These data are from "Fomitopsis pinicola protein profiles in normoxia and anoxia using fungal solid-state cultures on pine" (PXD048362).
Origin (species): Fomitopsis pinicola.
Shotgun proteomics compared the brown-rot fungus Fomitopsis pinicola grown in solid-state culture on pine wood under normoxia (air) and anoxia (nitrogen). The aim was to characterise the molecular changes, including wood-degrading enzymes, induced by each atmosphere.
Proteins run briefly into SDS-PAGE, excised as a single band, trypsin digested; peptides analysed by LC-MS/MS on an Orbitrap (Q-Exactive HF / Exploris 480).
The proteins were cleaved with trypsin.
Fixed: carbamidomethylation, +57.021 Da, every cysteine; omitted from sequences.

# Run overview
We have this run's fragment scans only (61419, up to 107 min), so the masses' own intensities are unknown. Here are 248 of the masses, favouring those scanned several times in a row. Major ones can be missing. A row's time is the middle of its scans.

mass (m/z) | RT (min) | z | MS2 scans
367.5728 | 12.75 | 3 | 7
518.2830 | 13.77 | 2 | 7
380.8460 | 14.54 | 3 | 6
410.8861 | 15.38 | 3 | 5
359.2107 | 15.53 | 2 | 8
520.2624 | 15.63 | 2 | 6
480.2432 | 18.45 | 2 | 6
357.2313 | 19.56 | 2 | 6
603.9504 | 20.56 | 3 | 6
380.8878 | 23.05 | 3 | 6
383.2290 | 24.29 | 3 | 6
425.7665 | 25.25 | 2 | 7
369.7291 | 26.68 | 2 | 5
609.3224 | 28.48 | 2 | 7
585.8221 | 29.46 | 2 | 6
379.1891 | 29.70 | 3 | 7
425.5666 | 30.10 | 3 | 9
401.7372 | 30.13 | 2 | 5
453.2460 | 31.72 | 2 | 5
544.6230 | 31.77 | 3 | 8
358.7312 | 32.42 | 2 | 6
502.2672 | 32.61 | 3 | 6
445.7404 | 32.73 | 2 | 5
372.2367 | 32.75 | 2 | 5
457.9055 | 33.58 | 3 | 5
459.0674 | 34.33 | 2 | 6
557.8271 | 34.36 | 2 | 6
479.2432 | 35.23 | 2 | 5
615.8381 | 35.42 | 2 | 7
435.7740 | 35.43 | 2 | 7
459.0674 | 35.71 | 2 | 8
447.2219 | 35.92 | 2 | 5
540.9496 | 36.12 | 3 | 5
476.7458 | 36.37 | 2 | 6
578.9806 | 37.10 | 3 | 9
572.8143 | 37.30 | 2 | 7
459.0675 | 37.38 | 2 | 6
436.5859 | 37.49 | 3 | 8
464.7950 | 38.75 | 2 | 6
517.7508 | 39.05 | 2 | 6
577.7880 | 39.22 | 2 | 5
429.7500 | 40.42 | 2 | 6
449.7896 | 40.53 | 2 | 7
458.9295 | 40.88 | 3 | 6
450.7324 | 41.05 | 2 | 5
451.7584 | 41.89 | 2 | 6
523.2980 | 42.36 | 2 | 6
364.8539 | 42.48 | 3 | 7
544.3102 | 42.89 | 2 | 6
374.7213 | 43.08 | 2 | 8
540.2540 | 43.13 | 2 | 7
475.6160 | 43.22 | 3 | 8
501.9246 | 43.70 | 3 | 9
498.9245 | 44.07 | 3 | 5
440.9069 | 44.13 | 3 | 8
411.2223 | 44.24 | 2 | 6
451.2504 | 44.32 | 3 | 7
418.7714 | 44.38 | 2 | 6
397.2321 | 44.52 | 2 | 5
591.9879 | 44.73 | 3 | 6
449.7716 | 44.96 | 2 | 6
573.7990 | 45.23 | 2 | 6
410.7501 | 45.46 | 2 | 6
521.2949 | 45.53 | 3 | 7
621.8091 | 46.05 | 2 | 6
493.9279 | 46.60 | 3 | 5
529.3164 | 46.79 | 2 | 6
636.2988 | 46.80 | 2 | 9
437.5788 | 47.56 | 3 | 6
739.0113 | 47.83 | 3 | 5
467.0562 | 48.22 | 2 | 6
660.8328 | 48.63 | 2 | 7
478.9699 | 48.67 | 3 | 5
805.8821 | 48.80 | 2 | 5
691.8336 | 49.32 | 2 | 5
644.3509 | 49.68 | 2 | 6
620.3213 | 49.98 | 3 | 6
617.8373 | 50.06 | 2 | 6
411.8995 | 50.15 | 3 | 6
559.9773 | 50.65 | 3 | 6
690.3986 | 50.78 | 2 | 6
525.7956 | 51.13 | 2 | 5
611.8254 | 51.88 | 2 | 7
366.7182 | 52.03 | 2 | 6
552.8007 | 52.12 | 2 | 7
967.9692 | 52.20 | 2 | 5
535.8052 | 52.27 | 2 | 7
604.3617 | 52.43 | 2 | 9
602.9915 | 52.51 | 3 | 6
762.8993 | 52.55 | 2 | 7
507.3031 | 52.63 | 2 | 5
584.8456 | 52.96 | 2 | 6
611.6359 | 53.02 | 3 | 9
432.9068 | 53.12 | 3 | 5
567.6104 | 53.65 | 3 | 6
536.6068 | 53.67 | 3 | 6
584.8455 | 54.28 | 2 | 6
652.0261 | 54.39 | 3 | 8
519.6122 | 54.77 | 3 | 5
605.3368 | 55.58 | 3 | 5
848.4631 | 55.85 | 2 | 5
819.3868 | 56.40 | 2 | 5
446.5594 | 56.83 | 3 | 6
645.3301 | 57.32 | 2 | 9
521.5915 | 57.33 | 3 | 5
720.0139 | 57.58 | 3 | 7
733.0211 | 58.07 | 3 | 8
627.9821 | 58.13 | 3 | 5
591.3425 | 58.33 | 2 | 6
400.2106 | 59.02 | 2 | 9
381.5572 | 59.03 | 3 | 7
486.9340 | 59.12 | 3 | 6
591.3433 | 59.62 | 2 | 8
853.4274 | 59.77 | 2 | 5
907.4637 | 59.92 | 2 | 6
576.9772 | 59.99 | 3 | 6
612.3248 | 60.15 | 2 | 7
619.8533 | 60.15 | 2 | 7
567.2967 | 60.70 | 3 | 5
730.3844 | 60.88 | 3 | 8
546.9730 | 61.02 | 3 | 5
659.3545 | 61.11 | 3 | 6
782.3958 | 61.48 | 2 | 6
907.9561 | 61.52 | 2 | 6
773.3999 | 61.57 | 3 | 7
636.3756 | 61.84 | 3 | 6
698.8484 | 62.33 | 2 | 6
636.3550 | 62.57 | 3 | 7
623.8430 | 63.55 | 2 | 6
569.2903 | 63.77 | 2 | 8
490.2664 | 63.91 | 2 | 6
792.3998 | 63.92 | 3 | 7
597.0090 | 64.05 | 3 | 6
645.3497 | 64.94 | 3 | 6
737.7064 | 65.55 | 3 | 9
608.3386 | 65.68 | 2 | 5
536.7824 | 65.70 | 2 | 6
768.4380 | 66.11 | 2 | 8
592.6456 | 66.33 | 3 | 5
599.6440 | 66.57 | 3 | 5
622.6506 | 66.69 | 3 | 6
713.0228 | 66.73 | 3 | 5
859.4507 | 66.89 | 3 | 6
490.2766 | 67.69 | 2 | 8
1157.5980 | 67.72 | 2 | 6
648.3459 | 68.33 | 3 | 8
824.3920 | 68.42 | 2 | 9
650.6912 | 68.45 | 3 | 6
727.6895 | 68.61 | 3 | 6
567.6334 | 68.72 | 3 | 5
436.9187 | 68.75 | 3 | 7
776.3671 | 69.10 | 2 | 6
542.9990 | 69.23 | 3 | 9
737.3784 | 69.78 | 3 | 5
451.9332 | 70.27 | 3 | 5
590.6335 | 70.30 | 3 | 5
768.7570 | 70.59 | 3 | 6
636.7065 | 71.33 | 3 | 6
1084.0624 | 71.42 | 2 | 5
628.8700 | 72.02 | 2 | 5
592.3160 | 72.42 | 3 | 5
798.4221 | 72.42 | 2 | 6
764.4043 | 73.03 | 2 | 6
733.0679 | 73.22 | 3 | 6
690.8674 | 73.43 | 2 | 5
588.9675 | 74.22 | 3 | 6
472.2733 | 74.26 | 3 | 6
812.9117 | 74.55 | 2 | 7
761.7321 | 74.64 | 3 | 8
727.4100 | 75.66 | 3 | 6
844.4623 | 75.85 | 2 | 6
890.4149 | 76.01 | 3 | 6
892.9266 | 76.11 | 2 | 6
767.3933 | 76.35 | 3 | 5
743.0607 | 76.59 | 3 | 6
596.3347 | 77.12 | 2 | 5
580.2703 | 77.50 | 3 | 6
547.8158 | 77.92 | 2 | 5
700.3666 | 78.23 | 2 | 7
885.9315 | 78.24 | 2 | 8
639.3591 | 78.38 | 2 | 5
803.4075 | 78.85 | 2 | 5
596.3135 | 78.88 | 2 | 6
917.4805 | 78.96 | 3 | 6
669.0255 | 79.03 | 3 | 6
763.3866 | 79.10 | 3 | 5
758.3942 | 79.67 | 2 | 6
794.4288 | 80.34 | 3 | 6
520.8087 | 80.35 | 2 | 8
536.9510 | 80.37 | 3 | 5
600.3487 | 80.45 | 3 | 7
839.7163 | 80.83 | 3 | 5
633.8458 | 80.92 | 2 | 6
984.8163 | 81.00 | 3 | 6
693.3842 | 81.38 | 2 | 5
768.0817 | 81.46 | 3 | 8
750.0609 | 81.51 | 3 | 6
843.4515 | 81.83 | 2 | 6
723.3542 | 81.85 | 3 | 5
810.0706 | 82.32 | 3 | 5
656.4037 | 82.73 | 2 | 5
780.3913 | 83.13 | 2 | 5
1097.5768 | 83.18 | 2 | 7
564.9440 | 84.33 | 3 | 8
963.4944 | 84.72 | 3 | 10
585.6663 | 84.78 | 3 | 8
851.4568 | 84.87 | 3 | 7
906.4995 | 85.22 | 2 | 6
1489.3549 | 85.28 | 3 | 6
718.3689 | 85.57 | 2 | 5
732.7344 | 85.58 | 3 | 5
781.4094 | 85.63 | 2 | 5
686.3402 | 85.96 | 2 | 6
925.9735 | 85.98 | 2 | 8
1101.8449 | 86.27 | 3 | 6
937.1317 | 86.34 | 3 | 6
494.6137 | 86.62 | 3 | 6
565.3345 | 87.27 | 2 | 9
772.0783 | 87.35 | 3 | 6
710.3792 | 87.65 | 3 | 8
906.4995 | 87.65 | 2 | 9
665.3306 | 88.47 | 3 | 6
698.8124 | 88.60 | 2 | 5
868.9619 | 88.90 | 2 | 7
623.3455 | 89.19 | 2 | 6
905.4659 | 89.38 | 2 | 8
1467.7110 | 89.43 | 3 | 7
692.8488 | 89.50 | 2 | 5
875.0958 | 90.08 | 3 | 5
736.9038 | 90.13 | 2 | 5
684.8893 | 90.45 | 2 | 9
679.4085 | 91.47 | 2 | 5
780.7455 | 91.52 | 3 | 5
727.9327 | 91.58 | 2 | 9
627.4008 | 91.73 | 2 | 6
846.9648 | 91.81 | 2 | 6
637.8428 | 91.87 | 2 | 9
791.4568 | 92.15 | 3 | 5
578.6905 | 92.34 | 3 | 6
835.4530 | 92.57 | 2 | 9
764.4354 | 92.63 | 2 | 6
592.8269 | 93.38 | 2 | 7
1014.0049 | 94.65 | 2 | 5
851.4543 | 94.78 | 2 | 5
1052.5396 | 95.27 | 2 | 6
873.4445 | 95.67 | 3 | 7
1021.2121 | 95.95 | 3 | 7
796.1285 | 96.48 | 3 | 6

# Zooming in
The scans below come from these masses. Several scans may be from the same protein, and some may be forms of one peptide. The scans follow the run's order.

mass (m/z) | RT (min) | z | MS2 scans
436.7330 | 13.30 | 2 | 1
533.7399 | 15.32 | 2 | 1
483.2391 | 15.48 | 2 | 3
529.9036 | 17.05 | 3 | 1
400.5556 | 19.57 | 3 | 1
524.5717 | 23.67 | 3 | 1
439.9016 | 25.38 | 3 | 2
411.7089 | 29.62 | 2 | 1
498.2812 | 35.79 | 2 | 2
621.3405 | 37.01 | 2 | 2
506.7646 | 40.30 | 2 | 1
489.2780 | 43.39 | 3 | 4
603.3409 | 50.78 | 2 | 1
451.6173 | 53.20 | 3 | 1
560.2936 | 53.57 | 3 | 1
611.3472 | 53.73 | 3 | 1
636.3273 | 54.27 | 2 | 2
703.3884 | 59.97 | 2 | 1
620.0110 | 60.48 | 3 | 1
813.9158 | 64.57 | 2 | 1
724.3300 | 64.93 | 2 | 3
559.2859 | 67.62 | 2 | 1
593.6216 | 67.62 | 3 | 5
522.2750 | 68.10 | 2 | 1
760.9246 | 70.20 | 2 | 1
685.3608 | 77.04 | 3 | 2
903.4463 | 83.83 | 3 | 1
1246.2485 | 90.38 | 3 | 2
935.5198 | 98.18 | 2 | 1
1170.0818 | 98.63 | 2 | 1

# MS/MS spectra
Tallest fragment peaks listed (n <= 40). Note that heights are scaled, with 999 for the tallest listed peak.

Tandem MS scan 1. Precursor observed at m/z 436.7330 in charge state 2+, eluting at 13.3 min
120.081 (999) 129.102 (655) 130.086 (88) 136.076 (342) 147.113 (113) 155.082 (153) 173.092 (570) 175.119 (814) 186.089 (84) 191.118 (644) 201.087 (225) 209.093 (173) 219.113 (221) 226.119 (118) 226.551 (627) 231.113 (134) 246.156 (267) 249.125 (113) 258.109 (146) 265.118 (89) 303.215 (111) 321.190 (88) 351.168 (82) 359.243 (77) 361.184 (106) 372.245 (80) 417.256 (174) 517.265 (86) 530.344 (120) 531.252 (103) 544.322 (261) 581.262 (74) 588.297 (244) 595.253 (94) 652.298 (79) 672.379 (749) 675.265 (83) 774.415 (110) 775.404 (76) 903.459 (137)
Peaks accounted for:
175.119,y1
246.156,y2
359.243,y3
544.322,y5
672.379,y7
201.087,b2
258.109,b3
173.092,a2
186.089,int(GAG)
Plausible peptides:
1. AEGAGQLAR: very high
Source protein: Bacterial surface antigen (D15) domain-containing protein (FOMPIDRAFT_1025378, S8DZA4, Fomitopsis schrenkii)
Looks chimeric with: NKYEDEINKR/3 at m/z 436.89, with y2 303.215, y3 417.256, y4 530.344, y6 774.415, y7 903.459

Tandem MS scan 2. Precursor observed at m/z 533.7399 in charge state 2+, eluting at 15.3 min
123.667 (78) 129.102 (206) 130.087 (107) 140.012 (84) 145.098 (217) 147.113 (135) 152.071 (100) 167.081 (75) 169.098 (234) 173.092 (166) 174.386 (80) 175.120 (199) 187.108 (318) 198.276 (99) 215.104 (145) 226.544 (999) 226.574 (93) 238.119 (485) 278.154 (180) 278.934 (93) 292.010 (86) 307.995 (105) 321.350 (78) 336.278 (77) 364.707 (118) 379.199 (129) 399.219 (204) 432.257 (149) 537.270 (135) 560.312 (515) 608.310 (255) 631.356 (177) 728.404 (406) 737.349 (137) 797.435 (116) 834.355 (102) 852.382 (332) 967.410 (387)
Peaks accounted for:
147.113,y1
278.154,y2
379.199,y3
537.270,y5
608.310,y6
737.349,y7
852.382,y8
967.410,y9
215.104,b2
129.102,y1-H2O
130.087,y1-NH3
834.355,y8-H2O
187.108,a2
Plausible peptides:
1. VDDEASATMK: very high
Source protein: Dolichyl-diphosphooligosaccharide--protein glycosyltransferase subunit STT3 (FOMPIDRAFT_159423, S8FSA4, Fomitopsis schrenkii)

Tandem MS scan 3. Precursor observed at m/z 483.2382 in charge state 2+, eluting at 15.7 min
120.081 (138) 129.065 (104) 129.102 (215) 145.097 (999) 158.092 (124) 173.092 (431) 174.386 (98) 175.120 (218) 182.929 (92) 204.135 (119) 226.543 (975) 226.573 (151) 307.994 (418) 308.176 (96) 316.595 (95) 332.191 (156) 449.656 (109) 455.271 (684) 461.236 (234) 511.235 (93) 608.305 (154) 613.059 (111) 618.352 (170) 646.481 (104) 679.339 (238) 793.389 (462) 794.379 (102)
Peaks accounted for:
204.135,y2
332.191,y3
461.236,y4
608.305,y5
679.339,y6
793.389,y7
173.092,b2
129.102,y1-H2O
145.097,a2
120.081,F immonium
Plausible peptides:
1. TANAFEQGK: very high
Source protein: Dolichyl-diphosphooligosaccharide--protein glycosyltransferase subunit STT3 (FOMPIDRAFT_159423, S8FSA4, Fomitopsis schrenkii)

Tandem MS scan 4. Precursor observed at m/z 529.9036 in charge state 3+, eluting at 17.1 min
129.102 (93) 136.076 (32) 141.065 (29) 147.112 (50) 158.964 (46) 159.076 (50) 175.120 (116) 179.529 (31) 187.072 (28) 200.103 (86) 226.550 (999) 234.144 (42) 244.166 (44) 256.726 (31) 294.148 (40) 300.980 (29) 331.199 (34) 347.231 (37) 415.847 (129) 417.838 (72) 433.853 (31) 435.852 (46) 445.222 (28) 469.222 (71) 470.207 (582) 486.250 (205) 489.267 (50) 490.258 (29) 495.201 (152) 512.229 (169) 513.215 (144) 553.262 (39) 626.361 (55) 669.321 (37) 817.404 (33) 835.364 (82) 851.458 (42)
Peaks accounted for:
147.112,y1
294.148,y2
553.262,y5
187.072,b2
835.364,b7
129.102,y1-H2O
331.199,y3-CH4SO
489.267,y5-CH4SO
159.076,a2
136.076,Y immonium
Plausible peptides:
1. GEYRVDDEASATM[Oxidation]K: high
Source protein: Dolichyl-diphosphooligosaccharide--protein glycosyltransferase subunit STT3 (FOMPIDRAFT_159423, S8FSA4, Fomitopsis schrenkii)

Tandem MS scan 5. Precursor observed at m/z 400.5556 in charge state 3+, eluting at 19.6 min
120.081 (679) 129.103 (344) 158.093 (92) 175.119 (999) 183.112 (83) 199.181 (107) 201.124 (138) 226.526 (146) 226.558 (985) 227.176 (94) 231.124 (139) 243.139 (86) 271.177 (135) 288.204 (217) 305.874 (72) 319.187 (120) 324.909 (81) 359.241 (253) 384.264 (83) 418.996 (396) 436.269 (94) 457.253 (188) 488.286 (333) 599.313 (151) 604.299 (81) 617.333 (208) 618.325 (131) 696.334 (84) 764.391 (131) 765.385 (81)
Peaks accounted for:
175.119,y1
288.204,y2
359.241,y3
488.286,y4
617.333,y5
764.391,y6
436.269,b4
158.093,y1-NH3
271.177,y2-NH3
599.313,y5-H2O
183.112,b2-NH3
319.187,b3-H2O
120.081,F immonium
Plausible peptides:
1. AKHVFEEALR: very high
Source protein: Galactokinase (FOMPIDRAFT_1021304, S8FWH7, Fomitopsis schrenkii)

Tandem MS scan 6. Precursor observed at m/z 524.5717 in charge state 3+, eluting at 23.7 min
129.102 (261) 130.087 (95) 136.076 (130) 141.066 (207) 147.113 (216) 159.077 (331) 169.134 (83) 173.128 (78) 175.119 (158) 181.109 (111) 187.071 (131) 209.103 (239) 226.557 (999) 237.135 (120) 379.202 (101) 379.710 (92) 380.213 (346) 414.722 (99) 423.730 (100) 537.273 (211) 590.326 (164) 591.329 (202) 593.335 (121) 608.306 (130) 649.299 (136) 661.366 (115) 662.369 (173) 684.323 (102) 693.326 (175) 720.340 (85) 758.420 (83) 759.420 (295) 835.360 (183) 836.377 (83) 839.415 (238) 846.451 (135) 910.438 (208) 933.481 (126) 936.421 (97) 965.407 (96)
Relative to scan 4, this peptide measures about 16.00 Da lighter. The peaks in common include scan 4's b2, b7 and y1. Shifted by that mass: that scan's y5 to 537.273.
Peaks accounted for:
147.113,y1
379.202,y3
537.273,y5
608.306,y6
693.326,y12++
187.071,b2
720.340,b6
835.360,b7
129.102,y1-H2O
130.087,y1-NH3
684.323,y12-H2O++
159.077,a2
136.076,Y immonium
Plausible peptides:
1. GEYRVDDEASATMK: very high
Source protein: Dolichyl-diphosphooligosaccharide--protein glycosyltransferase subunit STT3 (FOMPIDRAFT_159423, S8FSA4, Fomitopsis schrenkii)

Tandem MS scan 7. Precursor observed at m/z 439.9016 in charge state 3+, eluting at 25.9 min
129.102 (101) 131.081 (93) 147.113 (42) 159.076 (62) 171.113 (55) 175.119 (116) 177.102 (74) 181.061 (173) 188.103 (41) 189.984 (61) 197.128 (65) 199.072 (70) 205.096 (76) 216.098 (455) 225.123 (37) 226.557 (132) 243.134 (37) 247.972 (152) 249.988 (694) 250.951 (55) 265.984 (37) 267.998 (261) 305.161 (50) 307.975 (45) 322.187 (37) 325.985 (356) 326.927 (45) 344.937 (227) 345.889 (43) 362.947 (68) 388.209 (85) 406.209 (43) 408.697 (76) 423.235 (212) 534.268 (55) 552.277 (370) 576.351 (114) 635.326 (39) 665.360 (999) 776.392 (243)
Peaks accounted for:
147.113,y1
159.076,b2
129.102,y1-H2O
131.081,a2
Plausible peptides:
1. GTPTELDTDKLK: low
Source protein: Galactokinase (FOMPIDRAFT_1021304, S8FWH7, Fomitopsis schrenkii), if the peptide is right

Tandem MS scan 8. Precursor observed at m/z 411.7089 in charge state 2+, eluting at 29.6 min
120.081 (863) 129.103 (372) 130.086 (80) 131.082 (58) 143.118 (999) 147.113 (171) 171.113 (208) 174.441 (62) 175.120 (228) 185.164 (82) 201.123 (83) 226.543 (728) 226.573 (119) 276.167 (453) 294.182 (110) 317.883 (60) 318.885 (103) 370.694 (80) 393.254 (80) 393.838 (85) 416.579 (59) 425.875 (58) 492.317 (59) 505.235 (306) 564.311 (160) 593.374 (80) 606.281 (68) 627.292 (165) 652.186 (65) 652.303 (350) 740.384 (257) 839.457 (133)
Peaks accounted for:
175.120,y1
276.167,y2
505.235,y5
652.303,y6
171.113,b2
143.118,a2
120.081,F immonium
Plausible peptides:
1. GIFGGDTR: low
Source protein: Dolichyl-diphosphooligosaccharide--protein glycosyltransferase subunit STT3 (FOMPIDRAFT_159423, S8FSA4, Fomitopsis schrenkii), if the peptide is right

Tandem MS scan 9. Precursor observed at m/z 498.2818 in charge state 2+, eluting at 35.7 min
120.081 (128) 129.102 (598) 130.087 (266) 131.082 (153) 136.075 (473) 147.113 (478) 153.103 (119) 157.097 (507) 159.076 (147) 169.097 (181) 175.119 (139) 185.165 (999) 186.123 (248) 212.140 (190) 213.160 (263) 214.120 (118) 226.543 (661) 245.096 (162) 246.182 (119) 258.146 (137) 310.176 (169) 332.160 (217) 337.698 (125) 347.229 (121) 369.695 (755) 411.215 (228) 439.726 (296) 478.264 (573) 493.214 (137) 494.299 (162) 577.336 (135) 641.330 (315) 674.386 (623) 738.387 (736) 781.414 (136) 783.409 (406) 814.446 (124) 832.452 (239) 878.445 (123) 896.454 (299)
Peaks accounted for:
147.113,y1
310.176,y2
478.264,y4
641.330,y5
783.409,y7
213.160,b2
129.102,y1-H2O
130.087,y1-NH3
185.165,a2
332.160,int(AYP)
136.075,Y immonium
Plausible peptides:
1. LVAAYPAYK: very high
Source protein: Galactokinase (FOMPIDRAFT_1021304, S8FWH7, Fomitopsis schrenkii)
Looks chimeric with: VGTPM[Oxidation]FTVK/2 at m/z 498.27, with b2 157.097, y2 246.182, b3 258.146, y3 347.229, y4 494.299, y6 738.387, y8 896.454

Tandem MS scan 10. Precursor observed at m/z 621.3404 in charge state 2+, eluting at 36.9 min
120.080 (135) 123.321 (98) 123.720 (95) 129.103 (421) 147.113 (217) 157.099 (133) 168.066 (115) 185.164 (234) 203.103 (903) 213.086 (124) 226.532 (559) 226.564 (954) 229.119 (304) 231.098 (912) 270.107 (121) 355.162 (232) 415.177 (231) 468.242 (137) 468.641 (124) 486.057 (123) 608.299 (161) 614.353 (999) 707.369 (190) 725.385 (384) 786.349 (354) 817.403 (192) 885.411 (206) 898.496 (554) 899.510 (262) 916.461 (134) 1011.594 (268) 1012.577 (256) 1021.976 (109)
Peaks accounted for:
147.113,y1
614.353,y6
898.496,y9
1011.594,y10
231.098,b2
725.385,b7
129.103,y1-H2O
213.086,b2-H2O
707.369,b7-H2O
203.103,a2
157.099,int(GV)
355.162,int(PAGE)
Plausible peptides:
1. TELGVQPAGEIK: high
Source protein: NmrA-like domain-containing protein (FOMPIDRAFT_1025493, S8DYP4, Fomitopsis schrenkii)

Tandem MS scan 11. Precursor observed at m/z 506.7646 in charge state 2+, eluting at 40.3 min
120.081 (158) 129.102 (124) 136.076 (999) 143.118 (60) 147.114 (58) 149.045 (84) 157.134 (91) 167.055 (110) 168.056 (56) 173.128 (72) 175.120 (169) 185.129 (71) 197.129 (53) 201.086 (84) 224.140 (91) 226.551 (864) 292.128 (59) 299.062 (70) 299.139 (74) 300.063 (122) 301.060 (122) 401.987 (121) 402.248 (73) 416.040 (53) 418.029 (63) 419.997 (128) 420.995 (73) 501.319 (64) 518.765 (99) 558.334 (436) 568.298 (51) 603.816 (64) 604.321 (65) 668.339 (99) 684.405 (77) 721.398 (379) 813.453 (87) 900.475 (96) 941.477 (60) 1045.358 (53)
Peaks accounted for:
175.120,y1
402.248,y3
501.319,y4
558.334,y5
721.398,y6
941.477,y8
292.128,b3
136.076,Y immonium
Plausible peptides:
1. AGYYGVLNR: very high
Source protein: Galactokinase (FOMPIDRAFT_1021304, S8FWH7, Fomitopsis schrenkii)

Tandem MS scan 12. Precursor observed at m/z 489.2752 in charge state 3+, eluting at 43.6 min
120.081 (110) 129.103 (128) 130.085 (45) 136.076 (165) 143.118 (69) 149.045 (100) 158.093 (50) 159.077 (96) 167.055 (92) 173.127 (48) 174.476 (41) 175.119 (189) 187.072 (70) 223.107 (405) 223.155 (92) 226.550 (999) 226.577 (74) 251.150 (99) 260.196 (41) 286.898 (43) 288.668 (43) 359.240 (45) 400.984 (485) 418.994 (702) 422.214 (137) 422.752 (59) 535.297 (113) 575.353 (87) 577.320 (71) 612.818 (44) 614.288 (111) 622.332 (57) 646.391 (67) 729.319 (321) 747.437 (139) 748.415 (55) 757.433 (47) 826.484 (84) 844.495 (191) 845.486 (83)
Peaks accounted for:
175.119,y1
575.353,y5
646.391,y6
747.437,y7
844.495,y8
422.752,y8++
251.150,b2
422.214,b4
535.297,b5
622.332,b6
158.093,y1-NH3
826.484,y8-H2O
223.155,a2
Plausible peptides:
1. HIGNLSPTASISIR: very high
Source protein: Bacterial surface antigen (D15) domain-containing protein (FOMPIDRAFT_1025378, S8DZA4, Fomitopsis schrenkii)

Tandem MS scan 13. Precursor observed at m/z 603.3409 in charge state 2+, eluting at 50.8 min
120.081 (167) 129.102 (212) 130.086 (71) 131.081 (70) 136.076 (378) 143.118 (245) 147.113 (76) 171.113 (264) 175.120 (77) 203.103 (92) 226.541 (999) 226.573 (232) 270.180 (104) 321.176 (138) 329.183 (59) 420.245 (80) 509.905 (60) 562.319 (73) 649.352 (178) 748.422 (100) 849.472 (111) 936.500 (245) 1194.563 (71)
Peaks accounted for:
147.113,y1
321.176,y3
420.245,y4
562.319,y6
649.352,y7
748.422,y8
849.472,y9
936.500,y10
171.113,b2
270.180,b3
129.102,y1-H2O
130.086,y1-NH3
143.118,a2
329.183,int(VSAA)
Plausible peptides:
1. GLVSTVSAAVSSK: very high
Source protein: Dolichyl-diphosphooligosaccharide--protein glycosyltransferase subunit STT3 (FOMPIDRAFT_159423, S8FSA4, Fomitopsis schrenkii)

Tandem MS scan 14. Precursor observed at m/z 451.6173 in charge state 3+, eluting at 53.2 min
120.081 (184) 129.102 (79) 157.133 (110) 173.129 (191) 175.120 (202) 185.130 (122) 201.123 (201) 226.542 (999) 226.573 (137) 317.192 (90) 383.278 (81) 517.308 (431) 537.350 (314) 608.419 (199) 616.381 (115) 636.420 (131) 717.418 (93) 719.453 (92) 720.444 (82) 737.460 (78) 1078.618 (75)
Peaks accounted for:
175.120,y1
317.192,y3
517.308,y5
616.381,y6
717.418,y7
383.278,b3
537.350,b5
636.420,b6
737.460,b7
719.453,b7-H2O
720.444,b7-NH3
157.133,int(LA-CO)
173.129,int(VT-CO)
185.130,int(LA)
201.123,int(VT)
Plausible peptides:
1. RLLPGVTVSLAAR: very high
Source protein: Bacterial surface antigen (D15) domain-containing protein (FOMPIDRAFT_1025378, S8DZA4, Fomitopsis schrenkii)

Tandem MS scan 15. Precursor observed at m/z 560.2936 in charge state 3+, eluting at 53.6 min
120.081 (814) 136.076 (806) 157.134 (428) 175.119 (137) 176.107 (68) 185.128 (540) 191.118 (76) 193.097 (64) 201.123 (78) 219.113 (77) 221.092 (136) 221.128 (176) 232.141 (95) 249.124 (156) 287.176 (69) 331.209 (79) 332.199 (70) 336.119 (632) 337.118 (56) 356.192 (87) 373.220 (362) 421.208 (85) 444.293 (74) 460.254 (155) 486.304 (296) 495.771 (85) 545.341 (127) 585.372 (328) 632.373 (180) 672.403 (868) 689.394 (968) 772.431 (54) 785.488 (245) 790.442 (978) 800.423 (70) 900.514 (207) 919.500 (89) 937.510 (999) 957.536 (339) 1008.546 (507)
Peaks accounted for:
175.119,y1
957.536,y8
219.113,b2
191.118,a2
120.081,F immonium
Plausible peptides:
1. FAELFGGNQAVDRVR: low
Source protein: Dolichyl-diphosphooligosaccharide--protein glycosyltransferase subunit STT3 (FOMPIDRAFT_159423, S8FSA4, Fomitopsis schrenkii), if the peptide is right
Looks chimeric with: YGDLSVIPTR/2 at m/z 560.80, with b2 221.092, b3 336.119, y3 373.220, y4 486.304, y5 585.372, y6 672.403, y7 785.488, y8 900.514

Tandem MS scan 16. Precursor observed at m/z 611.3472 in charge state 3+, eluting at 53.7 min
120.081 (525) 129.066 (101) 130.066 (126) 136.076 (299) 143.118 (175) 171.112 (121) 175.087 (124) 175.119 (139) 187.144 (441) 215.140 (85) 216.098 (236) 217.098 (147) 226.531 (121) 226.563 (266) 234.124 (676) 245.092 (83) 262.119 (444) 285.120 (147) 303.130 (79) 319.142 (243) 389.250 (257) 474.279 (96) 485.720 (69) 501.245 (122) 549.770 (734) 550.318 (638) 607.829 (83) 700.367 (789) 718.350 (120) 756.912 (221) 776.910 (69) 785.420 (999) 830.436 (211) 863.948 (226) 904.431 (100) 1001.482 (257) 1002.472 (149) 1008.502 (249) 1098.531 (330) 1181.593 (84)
Peaks accounted for:
171.112,b2
474.279,b5
143.118,a2
120.081,F immonium
Plausible peptides:
1. AVFVGANSLVVSDKAVGAK: low
Source protein: Galactokinase (FOMPIDRAFT_1021304, S8FWH7, Fomitopsis schrenkii), if the peptide is right
Looks chimeric with: TNSVGLYPPWEDGGRGK/3 at m/z 611.64, with b2 216.098, b3 303.130, y7 718.350, y8 904.431, y9 1001.482, y10 1098.531

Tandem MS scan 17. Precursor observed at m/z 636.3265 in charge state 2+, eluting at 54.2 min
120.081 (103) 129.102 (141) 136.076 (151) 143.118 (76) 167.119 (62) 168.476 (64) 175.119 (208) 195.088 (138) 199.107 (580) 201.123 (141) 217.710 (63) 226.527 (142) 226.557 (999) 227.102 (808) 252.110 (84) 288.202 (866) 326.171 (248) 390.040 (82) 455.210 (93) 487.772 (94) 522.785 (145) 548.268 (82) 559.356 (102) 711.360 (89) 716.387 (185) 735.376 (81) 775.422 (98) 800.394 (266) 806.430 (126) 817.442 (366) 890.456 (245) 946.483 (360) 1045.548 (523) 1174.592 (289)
Peaks accounted for:
175.119,y1
288.202,y2
716.387,y6
817.442,y7
946.483,y8
1045.548,y9
1174.592,y10
227.102,b2
326.171,b3
455.210,b4
199.107,a2
Plausible peptides:
1. PEVETELADIR: very high
Source protein: Major facilitator superfamily (MFS) profile domain-containing protein (FOMPIDRAFT_1021676, S8EPE4, Fomitopsis schrenkii)

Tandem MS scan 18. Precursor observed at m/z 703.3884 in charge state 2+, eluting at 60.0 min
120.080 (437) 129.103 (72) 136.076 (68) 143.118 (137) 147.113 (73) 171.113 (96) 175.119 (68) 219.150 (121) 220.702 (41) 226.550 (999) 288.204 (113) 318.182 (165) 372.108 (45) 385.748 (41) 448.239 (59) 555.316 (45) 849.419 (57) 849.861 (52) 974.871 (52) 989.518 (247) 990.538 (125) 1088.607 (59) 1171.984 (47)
Peaks accounted for:
147.113,y1
448.239,y4
989.518,y10
1088.607,y11
171.113,b2
318.182,b3
129.103,y1-H2O
143.118,a2
120.080,F immonium
Plausible peptides:
1. AVFVGANSLVVSDK: high
Source protein: Galactokinase (FOMPIDRAFT_1021304, S8FWH7, Fomitopsis schrenkii)

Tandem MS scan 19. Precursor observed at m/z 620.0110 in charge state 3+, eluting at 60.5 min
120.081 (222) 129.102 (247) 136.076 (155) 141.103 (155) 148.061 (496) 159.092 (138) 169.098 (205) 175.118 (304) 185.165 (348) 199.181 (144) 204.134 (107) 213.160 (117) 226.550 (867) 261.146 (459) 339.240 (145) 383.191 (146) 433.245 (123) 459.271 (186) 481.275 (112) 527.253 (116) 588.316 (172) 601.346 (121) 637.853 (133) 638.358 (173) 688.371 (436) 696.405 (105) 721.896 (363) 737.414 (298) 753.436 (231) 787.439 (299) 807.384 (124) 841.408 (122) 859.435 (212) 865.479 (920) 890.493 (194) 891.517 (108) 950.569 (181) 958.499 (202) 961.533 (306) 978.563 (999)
Peaks accounted for:
175.118,y1
459.271,y5
688.371,y8
787.439,y9
859.435,b8
958.499,b9
841.408,b8-H2O
136.076,Y immonium
Plausible peptides:
1. LSHASYTVVLVGATGGLGR: high
Source protein: NmrA-like domain-containing protein (FOMPIDRAFT_1025493, S8DYP4, Fomitopsis schrenkii)

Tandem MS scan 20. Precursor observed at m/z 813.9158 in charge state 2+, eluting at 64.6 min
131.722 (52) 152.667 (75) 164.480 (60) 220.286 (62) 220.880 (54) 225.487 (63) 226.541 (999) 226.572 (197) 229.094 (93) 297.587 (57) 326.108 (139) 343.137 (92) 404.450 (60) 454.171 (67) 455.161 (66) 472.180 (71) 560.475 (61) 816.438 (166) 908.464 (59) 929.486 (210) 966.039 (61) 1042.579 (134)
Peaks accounted for:
929.486,y8
1042.579,y9
229.094,b2
343.137,b3
472.180,b4
326.108,b3-NH3
454.171,b4-H2O
Plausible peptides:
1. NNNELINPGQSIWK: high
Source protein: NmrA-like domain-containing protein (FOMPIDRAFT_1025493, S8DYP4, Fomitopsis schrenkii)

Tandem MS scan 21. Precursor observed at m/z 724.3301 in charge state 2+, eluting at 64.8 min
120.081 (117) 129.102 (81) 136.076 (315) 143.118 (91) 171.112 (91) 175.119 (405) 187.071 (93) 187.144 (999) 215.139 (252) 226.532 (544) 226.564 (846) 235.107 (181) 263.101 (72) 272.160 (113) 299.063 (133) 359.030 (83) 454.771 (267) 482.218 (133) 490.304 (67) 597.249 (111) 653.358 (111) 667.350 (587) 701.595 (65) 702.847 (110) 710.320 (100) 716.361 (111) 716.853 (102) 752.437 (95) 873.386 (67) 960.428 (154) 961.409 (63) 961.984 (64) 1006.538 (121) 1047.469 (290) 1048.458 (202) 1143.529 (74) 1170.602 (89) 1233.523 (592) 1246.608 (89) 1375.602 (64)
Peaks accounted for:
175.119,y1
482.218,y3
597.249,y4
710.320,y5
873.386,y6
960.428,y7
1047.469,y8
1233.523,y10
215.139,b2
272.160,b3
187.144,a2
143.118,int(LG-CO)
171.112,int(LG)
187.071,int(GE)
120.081,F immonium
136.076,Y immonium
Plausible peptides:
1. TLGESSYLDCFR: very high
Source protein: Major facilitator superfamily (MFS) profile domain-containing protein (FOMPIDRAFT_1021676, S8EPE4, Fomitopsis schrenkii)

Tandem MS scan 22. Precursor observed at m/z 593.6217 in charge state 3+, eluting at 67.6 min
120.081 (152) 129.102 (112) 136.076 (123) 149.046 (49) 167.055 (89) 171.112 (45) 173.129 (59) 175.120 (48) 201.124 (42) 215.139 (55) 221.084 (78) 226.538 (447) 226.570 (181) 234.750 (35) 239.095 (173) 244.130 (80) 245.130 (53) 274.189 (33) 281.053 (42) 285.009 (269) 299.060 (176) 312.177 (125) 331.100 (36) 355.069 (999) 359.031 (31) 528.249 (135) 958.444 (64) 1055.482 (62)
Peaks accounted for:
175.120,y1
312.177,y2
528.249,y4
958.444,y8
1055.482,y9
244.130,b3
120.081,F immonium
136.076,Y immonium
Plausible peptides:
1. SGVAVYFPPEFGTDHR: high
Source protein: NmrA-like domain-containing protein (FOMPIDRAFT_1025493, S8DYP4, Fomitopsis schrenkii)

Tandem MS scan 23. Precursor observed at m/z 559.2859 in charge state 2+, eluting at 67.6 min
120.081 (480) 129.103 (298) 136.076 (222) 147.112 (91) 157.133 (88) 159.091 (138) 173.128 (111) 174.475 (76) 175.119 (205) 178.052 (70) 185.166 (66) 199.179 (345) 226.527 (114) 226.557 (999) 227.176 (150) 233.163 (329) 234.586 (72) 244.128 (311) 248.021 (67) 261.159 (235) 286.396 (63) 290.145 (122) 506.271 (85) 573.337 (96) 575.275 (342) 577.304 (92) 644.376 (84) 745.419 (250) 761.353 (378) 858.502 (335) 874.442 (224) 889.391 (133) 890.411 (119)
Peaks accounted for:
175.119,y1
290.145,y2
575.275,y5
761.353,y6
874.442,y7
244.128,b3
159.091,W immonium
Plausible peptides:
1. SGVLWGLDDR: very high
Source protein: Bacterial surface antigen (D15) domain-containing protein (FOMPIDRAFT_1025378, S8DZA4, Fomitopsis schrenkii)
Looks chimeric with: FLLTATLSPR/2 at m/z 559.83, with b2 261.159, y5 573.337, y6 644.376, y7 745.419, y8 858.502

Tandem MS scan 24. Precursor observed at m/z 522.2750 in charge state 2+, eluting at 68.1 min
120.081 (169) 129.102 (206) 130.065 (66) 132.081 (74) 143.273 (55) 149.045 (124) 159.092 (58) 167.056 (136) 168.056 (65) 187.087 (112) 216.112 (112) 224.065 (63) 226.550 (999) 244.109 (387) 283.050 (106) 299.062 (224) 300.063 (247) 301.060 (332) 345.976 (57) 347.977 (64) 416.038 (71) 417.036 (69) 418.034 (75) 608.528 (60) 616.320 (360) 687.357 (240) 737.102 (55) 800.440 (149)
Peaks accounted for:
616.320,y5
687.357,y6
800.440,y7
244.109,b2
216.112,a2
159.092,W immonium
Plausible peptides:
1. GWIAPWTGR: high
Source protein: Dolichyl-diphosphooligosaccharide--protein glycosyltransferase subunit STT3 (FOMPIDRAFT_159423, S8FSA4, Fomitopsis schrenkii)

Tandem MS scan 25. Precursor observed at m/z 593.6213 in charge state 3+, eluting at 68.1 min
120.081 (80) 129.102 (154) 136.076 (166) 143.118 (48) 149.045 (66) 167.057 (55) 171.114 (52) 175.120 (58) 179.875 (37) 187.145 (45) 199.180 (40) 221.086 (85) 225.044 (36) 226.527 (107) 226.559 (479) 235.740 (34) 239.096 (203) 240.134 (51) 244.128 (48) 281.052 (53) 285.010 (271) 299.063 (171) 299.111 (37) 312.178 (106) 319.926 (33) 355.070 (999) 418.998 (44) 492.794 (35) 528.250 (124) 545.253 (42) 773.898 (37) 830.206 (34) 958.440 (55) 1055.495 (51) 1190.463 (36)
The same precursor as scan 22. Shared peaks include scan 22's b3, y1, y2, y4, y8 and y9.
Peaks accounted for:
175.120,y1
312.178,y2
528.250,y4
958.440,y8
1055.495,y9
244.128,b3
120.081,F immonium
136.076,Y immonium
Plausible peptides:
1. SGVAVYFPPEFGTDHR: high
Source protein: NmrA-like domain-containing protein (FOMPIDRAFT_1025493, S8DYP4, Fomitopsis schrenkii)

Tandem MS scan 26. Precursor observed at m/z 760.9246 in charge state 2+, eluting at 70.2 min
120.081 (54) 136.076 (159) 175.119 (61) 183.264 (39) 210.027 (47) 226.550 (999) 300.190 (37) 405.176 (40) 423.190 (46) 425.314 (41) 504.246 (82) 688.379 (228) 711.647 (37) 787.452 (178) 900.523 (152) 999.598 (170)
Against scan 19, this peptide measures about 337.18 Da lighter. The peaks in common include scan 19's y1, y8 and y9.
Peaks accounted for:
175.119,y1
688.379,y8
787.452,y9
900.523,y10
999.598,y11
423.190,b4
405.176,b4-H2O
504.246,b5-H2O
136.076,Y immonium
Plausible peptides:
1. ASYTVVLVGATGGLGR: high
Source protein: NmrA-like domain-containing protein (FOMPIDRAFT_1025493, S8DYP4, Fomitopsis schrenkii)

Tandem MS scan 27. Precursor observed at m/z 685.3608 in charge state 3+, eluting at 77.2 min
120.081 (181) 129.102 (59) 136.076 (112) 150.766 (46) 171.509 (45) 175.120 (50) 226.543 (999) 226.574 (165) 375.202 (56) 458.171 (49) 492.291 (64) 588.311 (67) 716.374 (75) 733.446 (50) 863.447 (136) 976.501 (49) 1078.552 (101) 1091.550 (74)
Peaks accounted for:
175.120,y1
375.202,y3
588.311,y5
716.374,y6
863.447,y7
1091.550,y9
492.291,b5
733.446,b7
1078.552,b10
120.081,F immonium
Plausible peptides:
1. HIGALLQETDIFQNVEAR: very high
Source protein: Bacterial surface antigen (D15) domain-containing protein (FOMPIDRAFT_1025378, S8DZA4, Fomitopsis schrenkii)

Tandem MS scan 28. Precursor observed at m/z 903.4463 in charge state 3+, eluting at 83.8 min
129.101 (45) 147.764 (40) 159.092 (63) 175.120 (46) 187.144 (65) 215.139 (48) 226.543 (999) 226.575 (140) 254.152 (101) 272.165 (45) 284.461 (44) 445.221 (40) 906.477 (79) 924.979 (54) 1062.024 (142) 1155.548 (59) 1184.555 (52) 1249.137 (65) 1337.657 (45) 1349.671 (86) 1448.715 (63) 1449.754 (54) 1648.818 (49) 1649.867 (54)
Peaks accounted for:
175.120,y1
906.477,y7
1349.671,y11
1448.715,y12
924.979,y16++
1062.024,y19++
215.139,b2
272.165,b3
445.221,y7-NH3++
254.152,b3-H2O
187.144,a2
159.092,W immonium
Plausible peptides:
1. ITGAGWGGCTVSLVAEDKVDEFIQR: high
Source protein: Galactokinase (FOMPIDRAFT_1021304, S8FWH7, Fomitopsis schrenkii)

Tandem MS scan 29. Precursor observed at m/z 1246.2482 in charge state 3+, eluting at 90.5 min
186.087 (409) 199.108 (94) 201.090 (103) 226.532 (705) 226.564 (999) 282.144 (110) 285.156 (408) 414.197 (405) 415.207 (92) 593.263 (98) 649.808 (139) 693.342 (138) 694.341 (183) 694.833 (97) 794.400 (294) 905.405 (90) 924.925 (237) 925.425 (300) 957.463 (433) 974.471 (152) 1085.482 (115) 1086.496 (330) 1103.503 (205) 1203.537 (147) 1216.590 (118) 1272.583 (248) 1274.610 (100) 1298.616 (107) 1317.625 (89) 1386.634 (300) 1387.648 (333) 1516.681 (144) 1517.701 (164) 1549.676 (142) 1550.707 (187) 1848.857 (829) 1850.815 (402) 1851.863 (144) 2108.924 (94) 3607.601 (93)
Peaks accounted for: none
Plausible peptides: unknown

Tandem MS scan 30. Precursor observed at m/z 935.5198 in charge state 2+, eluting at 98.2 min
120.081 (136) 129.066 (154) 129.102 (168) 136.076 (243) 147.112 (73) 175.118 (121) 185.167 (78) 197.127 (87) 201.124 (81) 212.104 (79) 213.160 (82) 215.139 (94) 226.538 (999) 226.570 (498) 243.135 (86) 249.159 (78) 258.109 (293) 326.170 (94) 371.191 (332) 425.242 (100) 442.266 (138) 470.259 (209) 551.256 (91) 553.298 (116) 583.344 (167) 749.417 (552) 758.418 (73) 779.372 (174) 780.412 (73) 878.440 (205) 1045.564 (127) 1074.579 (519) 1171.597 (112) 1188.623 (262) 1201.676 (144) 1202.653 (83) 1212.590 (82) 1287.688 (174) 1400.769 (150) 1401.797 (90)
Peaks accounted for:
147.112,y1
553.298,y5
749.417,y7
1074.579,y10
1188.623,y11
1287.688,y12
1400.769,y13
129.066,b2
258.109,b3
371.191,b4
470.259,b5
583.344,b6
129.102,y1-H2O
1171.597,y11-NH3
442.266,a5
197.127,int(PV)
212.104,int(NP)
213.160,int(LV)
215.139,int(EL-CO)
243.135,int(EL)
326.170,int(PLD)
425.242,int(LDPV)
120.081,F immonium
Plausible peptides:
1. GAELVLVNPLDPVASFTK: very high
Source protein: a variant or close relative of NmrA-like domain-containing protein (FOMPIDRAFT_1025493, S8DYP4, Fomitopsis schrenkii)

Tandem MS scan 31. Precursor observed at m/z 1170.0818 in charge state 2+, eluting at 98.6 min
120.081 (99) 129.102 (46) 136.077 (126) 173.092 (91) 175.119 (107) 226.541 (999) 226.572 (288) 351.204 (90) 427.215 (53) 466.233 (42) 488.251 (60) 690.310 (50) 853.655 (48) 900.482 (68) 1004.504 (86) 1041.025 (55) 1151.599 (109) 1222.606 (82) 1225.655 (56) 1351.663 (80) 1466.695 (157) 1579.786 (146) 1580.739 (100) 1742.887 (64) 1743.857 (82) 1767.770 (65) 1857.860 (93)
Peaks accounted for:
175.119,y1
1004.504,y8
1151.599,y9
1222.606,y10
1351.663,y11
1466.695,y12
1579.786,y13
1857.860,y15
351.204,b4-H2O
120.081,F immonium
136.077,Y immonium
Plausible peptides:
1. IGPTLDYLDEAFTSENWIVR: high
Source protein: Dolichyl-diphosphooligosaccharide--protein glycosyltransferase subunit STT3 (FOMPIDRAFT_159423, S8FSA4, Fomitopsis schrenkii)

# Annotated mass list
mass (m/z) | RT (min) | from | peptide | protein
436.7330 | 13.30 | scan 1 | AEGAGQLAR | Bacterial surface antigen (D15) domain-containing protein (S8DZA4)
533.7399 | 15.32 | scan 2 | VDDEASATMK | Dolichyl-diphosphooligosaccharide--protein glycosyltransferase subunit STT3 (S8FSA4)
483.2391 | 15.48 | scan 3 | TANAFEQGK | Dolichyl-diphosphooligosaccharide--protein glycosyltransferase subunit STT3 (S8FSA4)
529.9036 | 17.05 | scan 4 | GEYRVDDEASATM[Oxidation]K | Dolichyl-diphosphooligosaccharide--protein glycosyltransferase subunit STT3 (S8FSA4)
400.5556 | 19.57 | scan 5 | AKHVFEEALR | Galactokinase (S8FWH7)
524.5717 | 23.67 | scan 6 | GEYRVDDEASATMK | Dolichyl-diphosphooligosaccharide--protein glycosyltransferase subunit STT3 (S8FSA4)
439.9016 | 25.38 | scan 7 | GTPTELDTDKLK (uncertain) | Galactokinase (S8FWH7), if the peptide is right
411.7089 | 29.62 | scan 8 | GIFGGDTR (uncertain) | Dolichyl-diphosphooligosaccharide--protein glycosyltransferase subunit STT3 (S8FSA4), if the peptide is right
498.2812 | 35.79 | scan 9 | LVAAYPAYK | Galactokinase (S8FWH7)
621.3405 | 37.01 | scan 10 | TELGVQPAGEIK | NmrA-like domain-containing protein (S8DYP4)
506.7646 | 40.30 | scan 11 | AGYYGVLNR | Galactokinase (S8FWH7)
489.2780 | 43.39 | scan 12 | HIGNLSPTASISIR | Bacterial surface antigen (D15) domain-containing protein (S8DZA4)
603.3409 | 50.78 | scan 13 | GLVSTVSAAVSSK | Dolichyl-diphosphooligosaccharide--protein glycosyltransferase subunit STT3 (S8FSA4)
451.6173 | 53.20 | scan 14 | RLLPGVTVSLAAR | Bacterial surface antigen (D15) domain-containing protein (S8DZA4)
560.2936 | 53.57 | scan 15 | FAELFGGNQAVDRVR (uncertain) | Dolichyl-diphosphooligosaccharide--protein glycosyltransferase subunit STT3 (S8FSA4), if the peptide is right
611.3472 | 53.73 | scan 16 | AVFVGANSLVVSDKAVGAK (uncertain) | Galactokinase (S8FWH7), if the peptide is right
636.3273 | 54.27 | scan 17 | PEVETELADIR | Major facilitator superfamily (MFS) profile domain-containing protein (S8EPE4)
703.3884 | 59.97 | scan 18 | AVFVGANSLVVSDK | Galactokinase (S8FWH7)
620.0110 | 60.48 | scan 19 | LSHASYTVVLVGATGGLGR | NmrA-like domain-containing protein (S8DYP4)
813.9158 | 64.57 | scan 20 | NNNELINPGQSIWK | NmrA-like domain-containing protein (S8DYP4)
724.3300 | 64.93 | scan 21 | TLGESSYLDCFR | Major facilitator superfamily (MFS) profile domain-containing protein (S8EPE4)
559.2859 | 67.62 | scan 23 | SGVLWGLDDR | Bacterial surface antigen (D15) domain-containing protein (S8DZA4)
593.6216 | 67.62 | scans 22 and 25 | SGVAVYFPPEFGTDHR | NmrA-like domain-containing protein (S8DYP4)
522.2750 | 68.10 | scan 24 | GWIAPWTGR | Dolichyl-diphosphooligosaccharide--protein glycosyltransferase subunit STT3 (S8FSA4)
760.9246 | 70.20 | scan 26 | ASYTVVLVGATGGLGR | NmrA-like domain-containing protein (S8DYP4)
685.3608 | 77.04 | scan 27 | HIGALLQETDIFQNVEAR | Bacterial surface antigen (D15) domain-containing protein (S8DZA4)
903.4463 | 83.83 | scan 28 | ITGAGWGGCTVSLVAEDKVDEFIQR | Galactokinase (S8FWH7)
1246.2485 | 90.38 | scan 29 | unlabelled | -
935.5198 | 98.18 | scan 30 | GAELVLVNPLDPVASFTK | a variant or close relative of NmrA-like domain-containing protein (S8DYP4)
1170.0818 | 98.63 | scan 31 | IGPTLDYLDEAFTSENWIVR | Dolichyl-diphosphooligosaccharide--protein glycosyltransferase subunit STT3 (S8FSA4)

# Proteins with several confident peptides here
- Scans 1, 12, 14, 23 and 27: 5 peptides of Bacterial surface antigen (D15) domain-containing protein (FOMPIDRAFT_1025378, S8DZA4, Fomitopsis schrenkii). These scans cover residues 124-141, 284-297 and 347-378 of its 512 residues.
- Scans 2, 3, 4, 6, 13, 24 and 31: 6 peptides of Dolichyl-diphosphooligosaccharide--protein glycosyltransferase subunit STT3 (FOMPIDRAFT_159423, S8FSA4, Fomitopsis schrenkii). These scans cover residues 326-334, 489-501, 679-692, 725-744 and 760-768 of its 783 residues. Scans 8 and 15 may belong here too.
- Scans 5, 9, 11, 18 and 28: 5 peptides of Galactokinase (FOMPIDRAFT_1021304, S8FWH7, Fomitopsis schrenkii). These scans cover residues 153-161, 273-286, 413-422 and 487-520 of its 546 residues. Scans 7 and 16 may belong here too.
- Scans 10, 19, 20, 22, 25, 26 and 30: 6 peptides of NmrA-like domain-containing protein (FOMPIDRAFT_1025493, S8DYP4, Fomitopsis schrenkii) or of its close relatives.
- Scans 17 and 21: 2 peptides of Major facilitator superfamily (MFS) profile domain-containing protein (FOMPIDRAFT_1021676, S8EPE4, Fomitopsis schrenkii). These scans cover residues 252-262 and 270-281 of its 533 residues.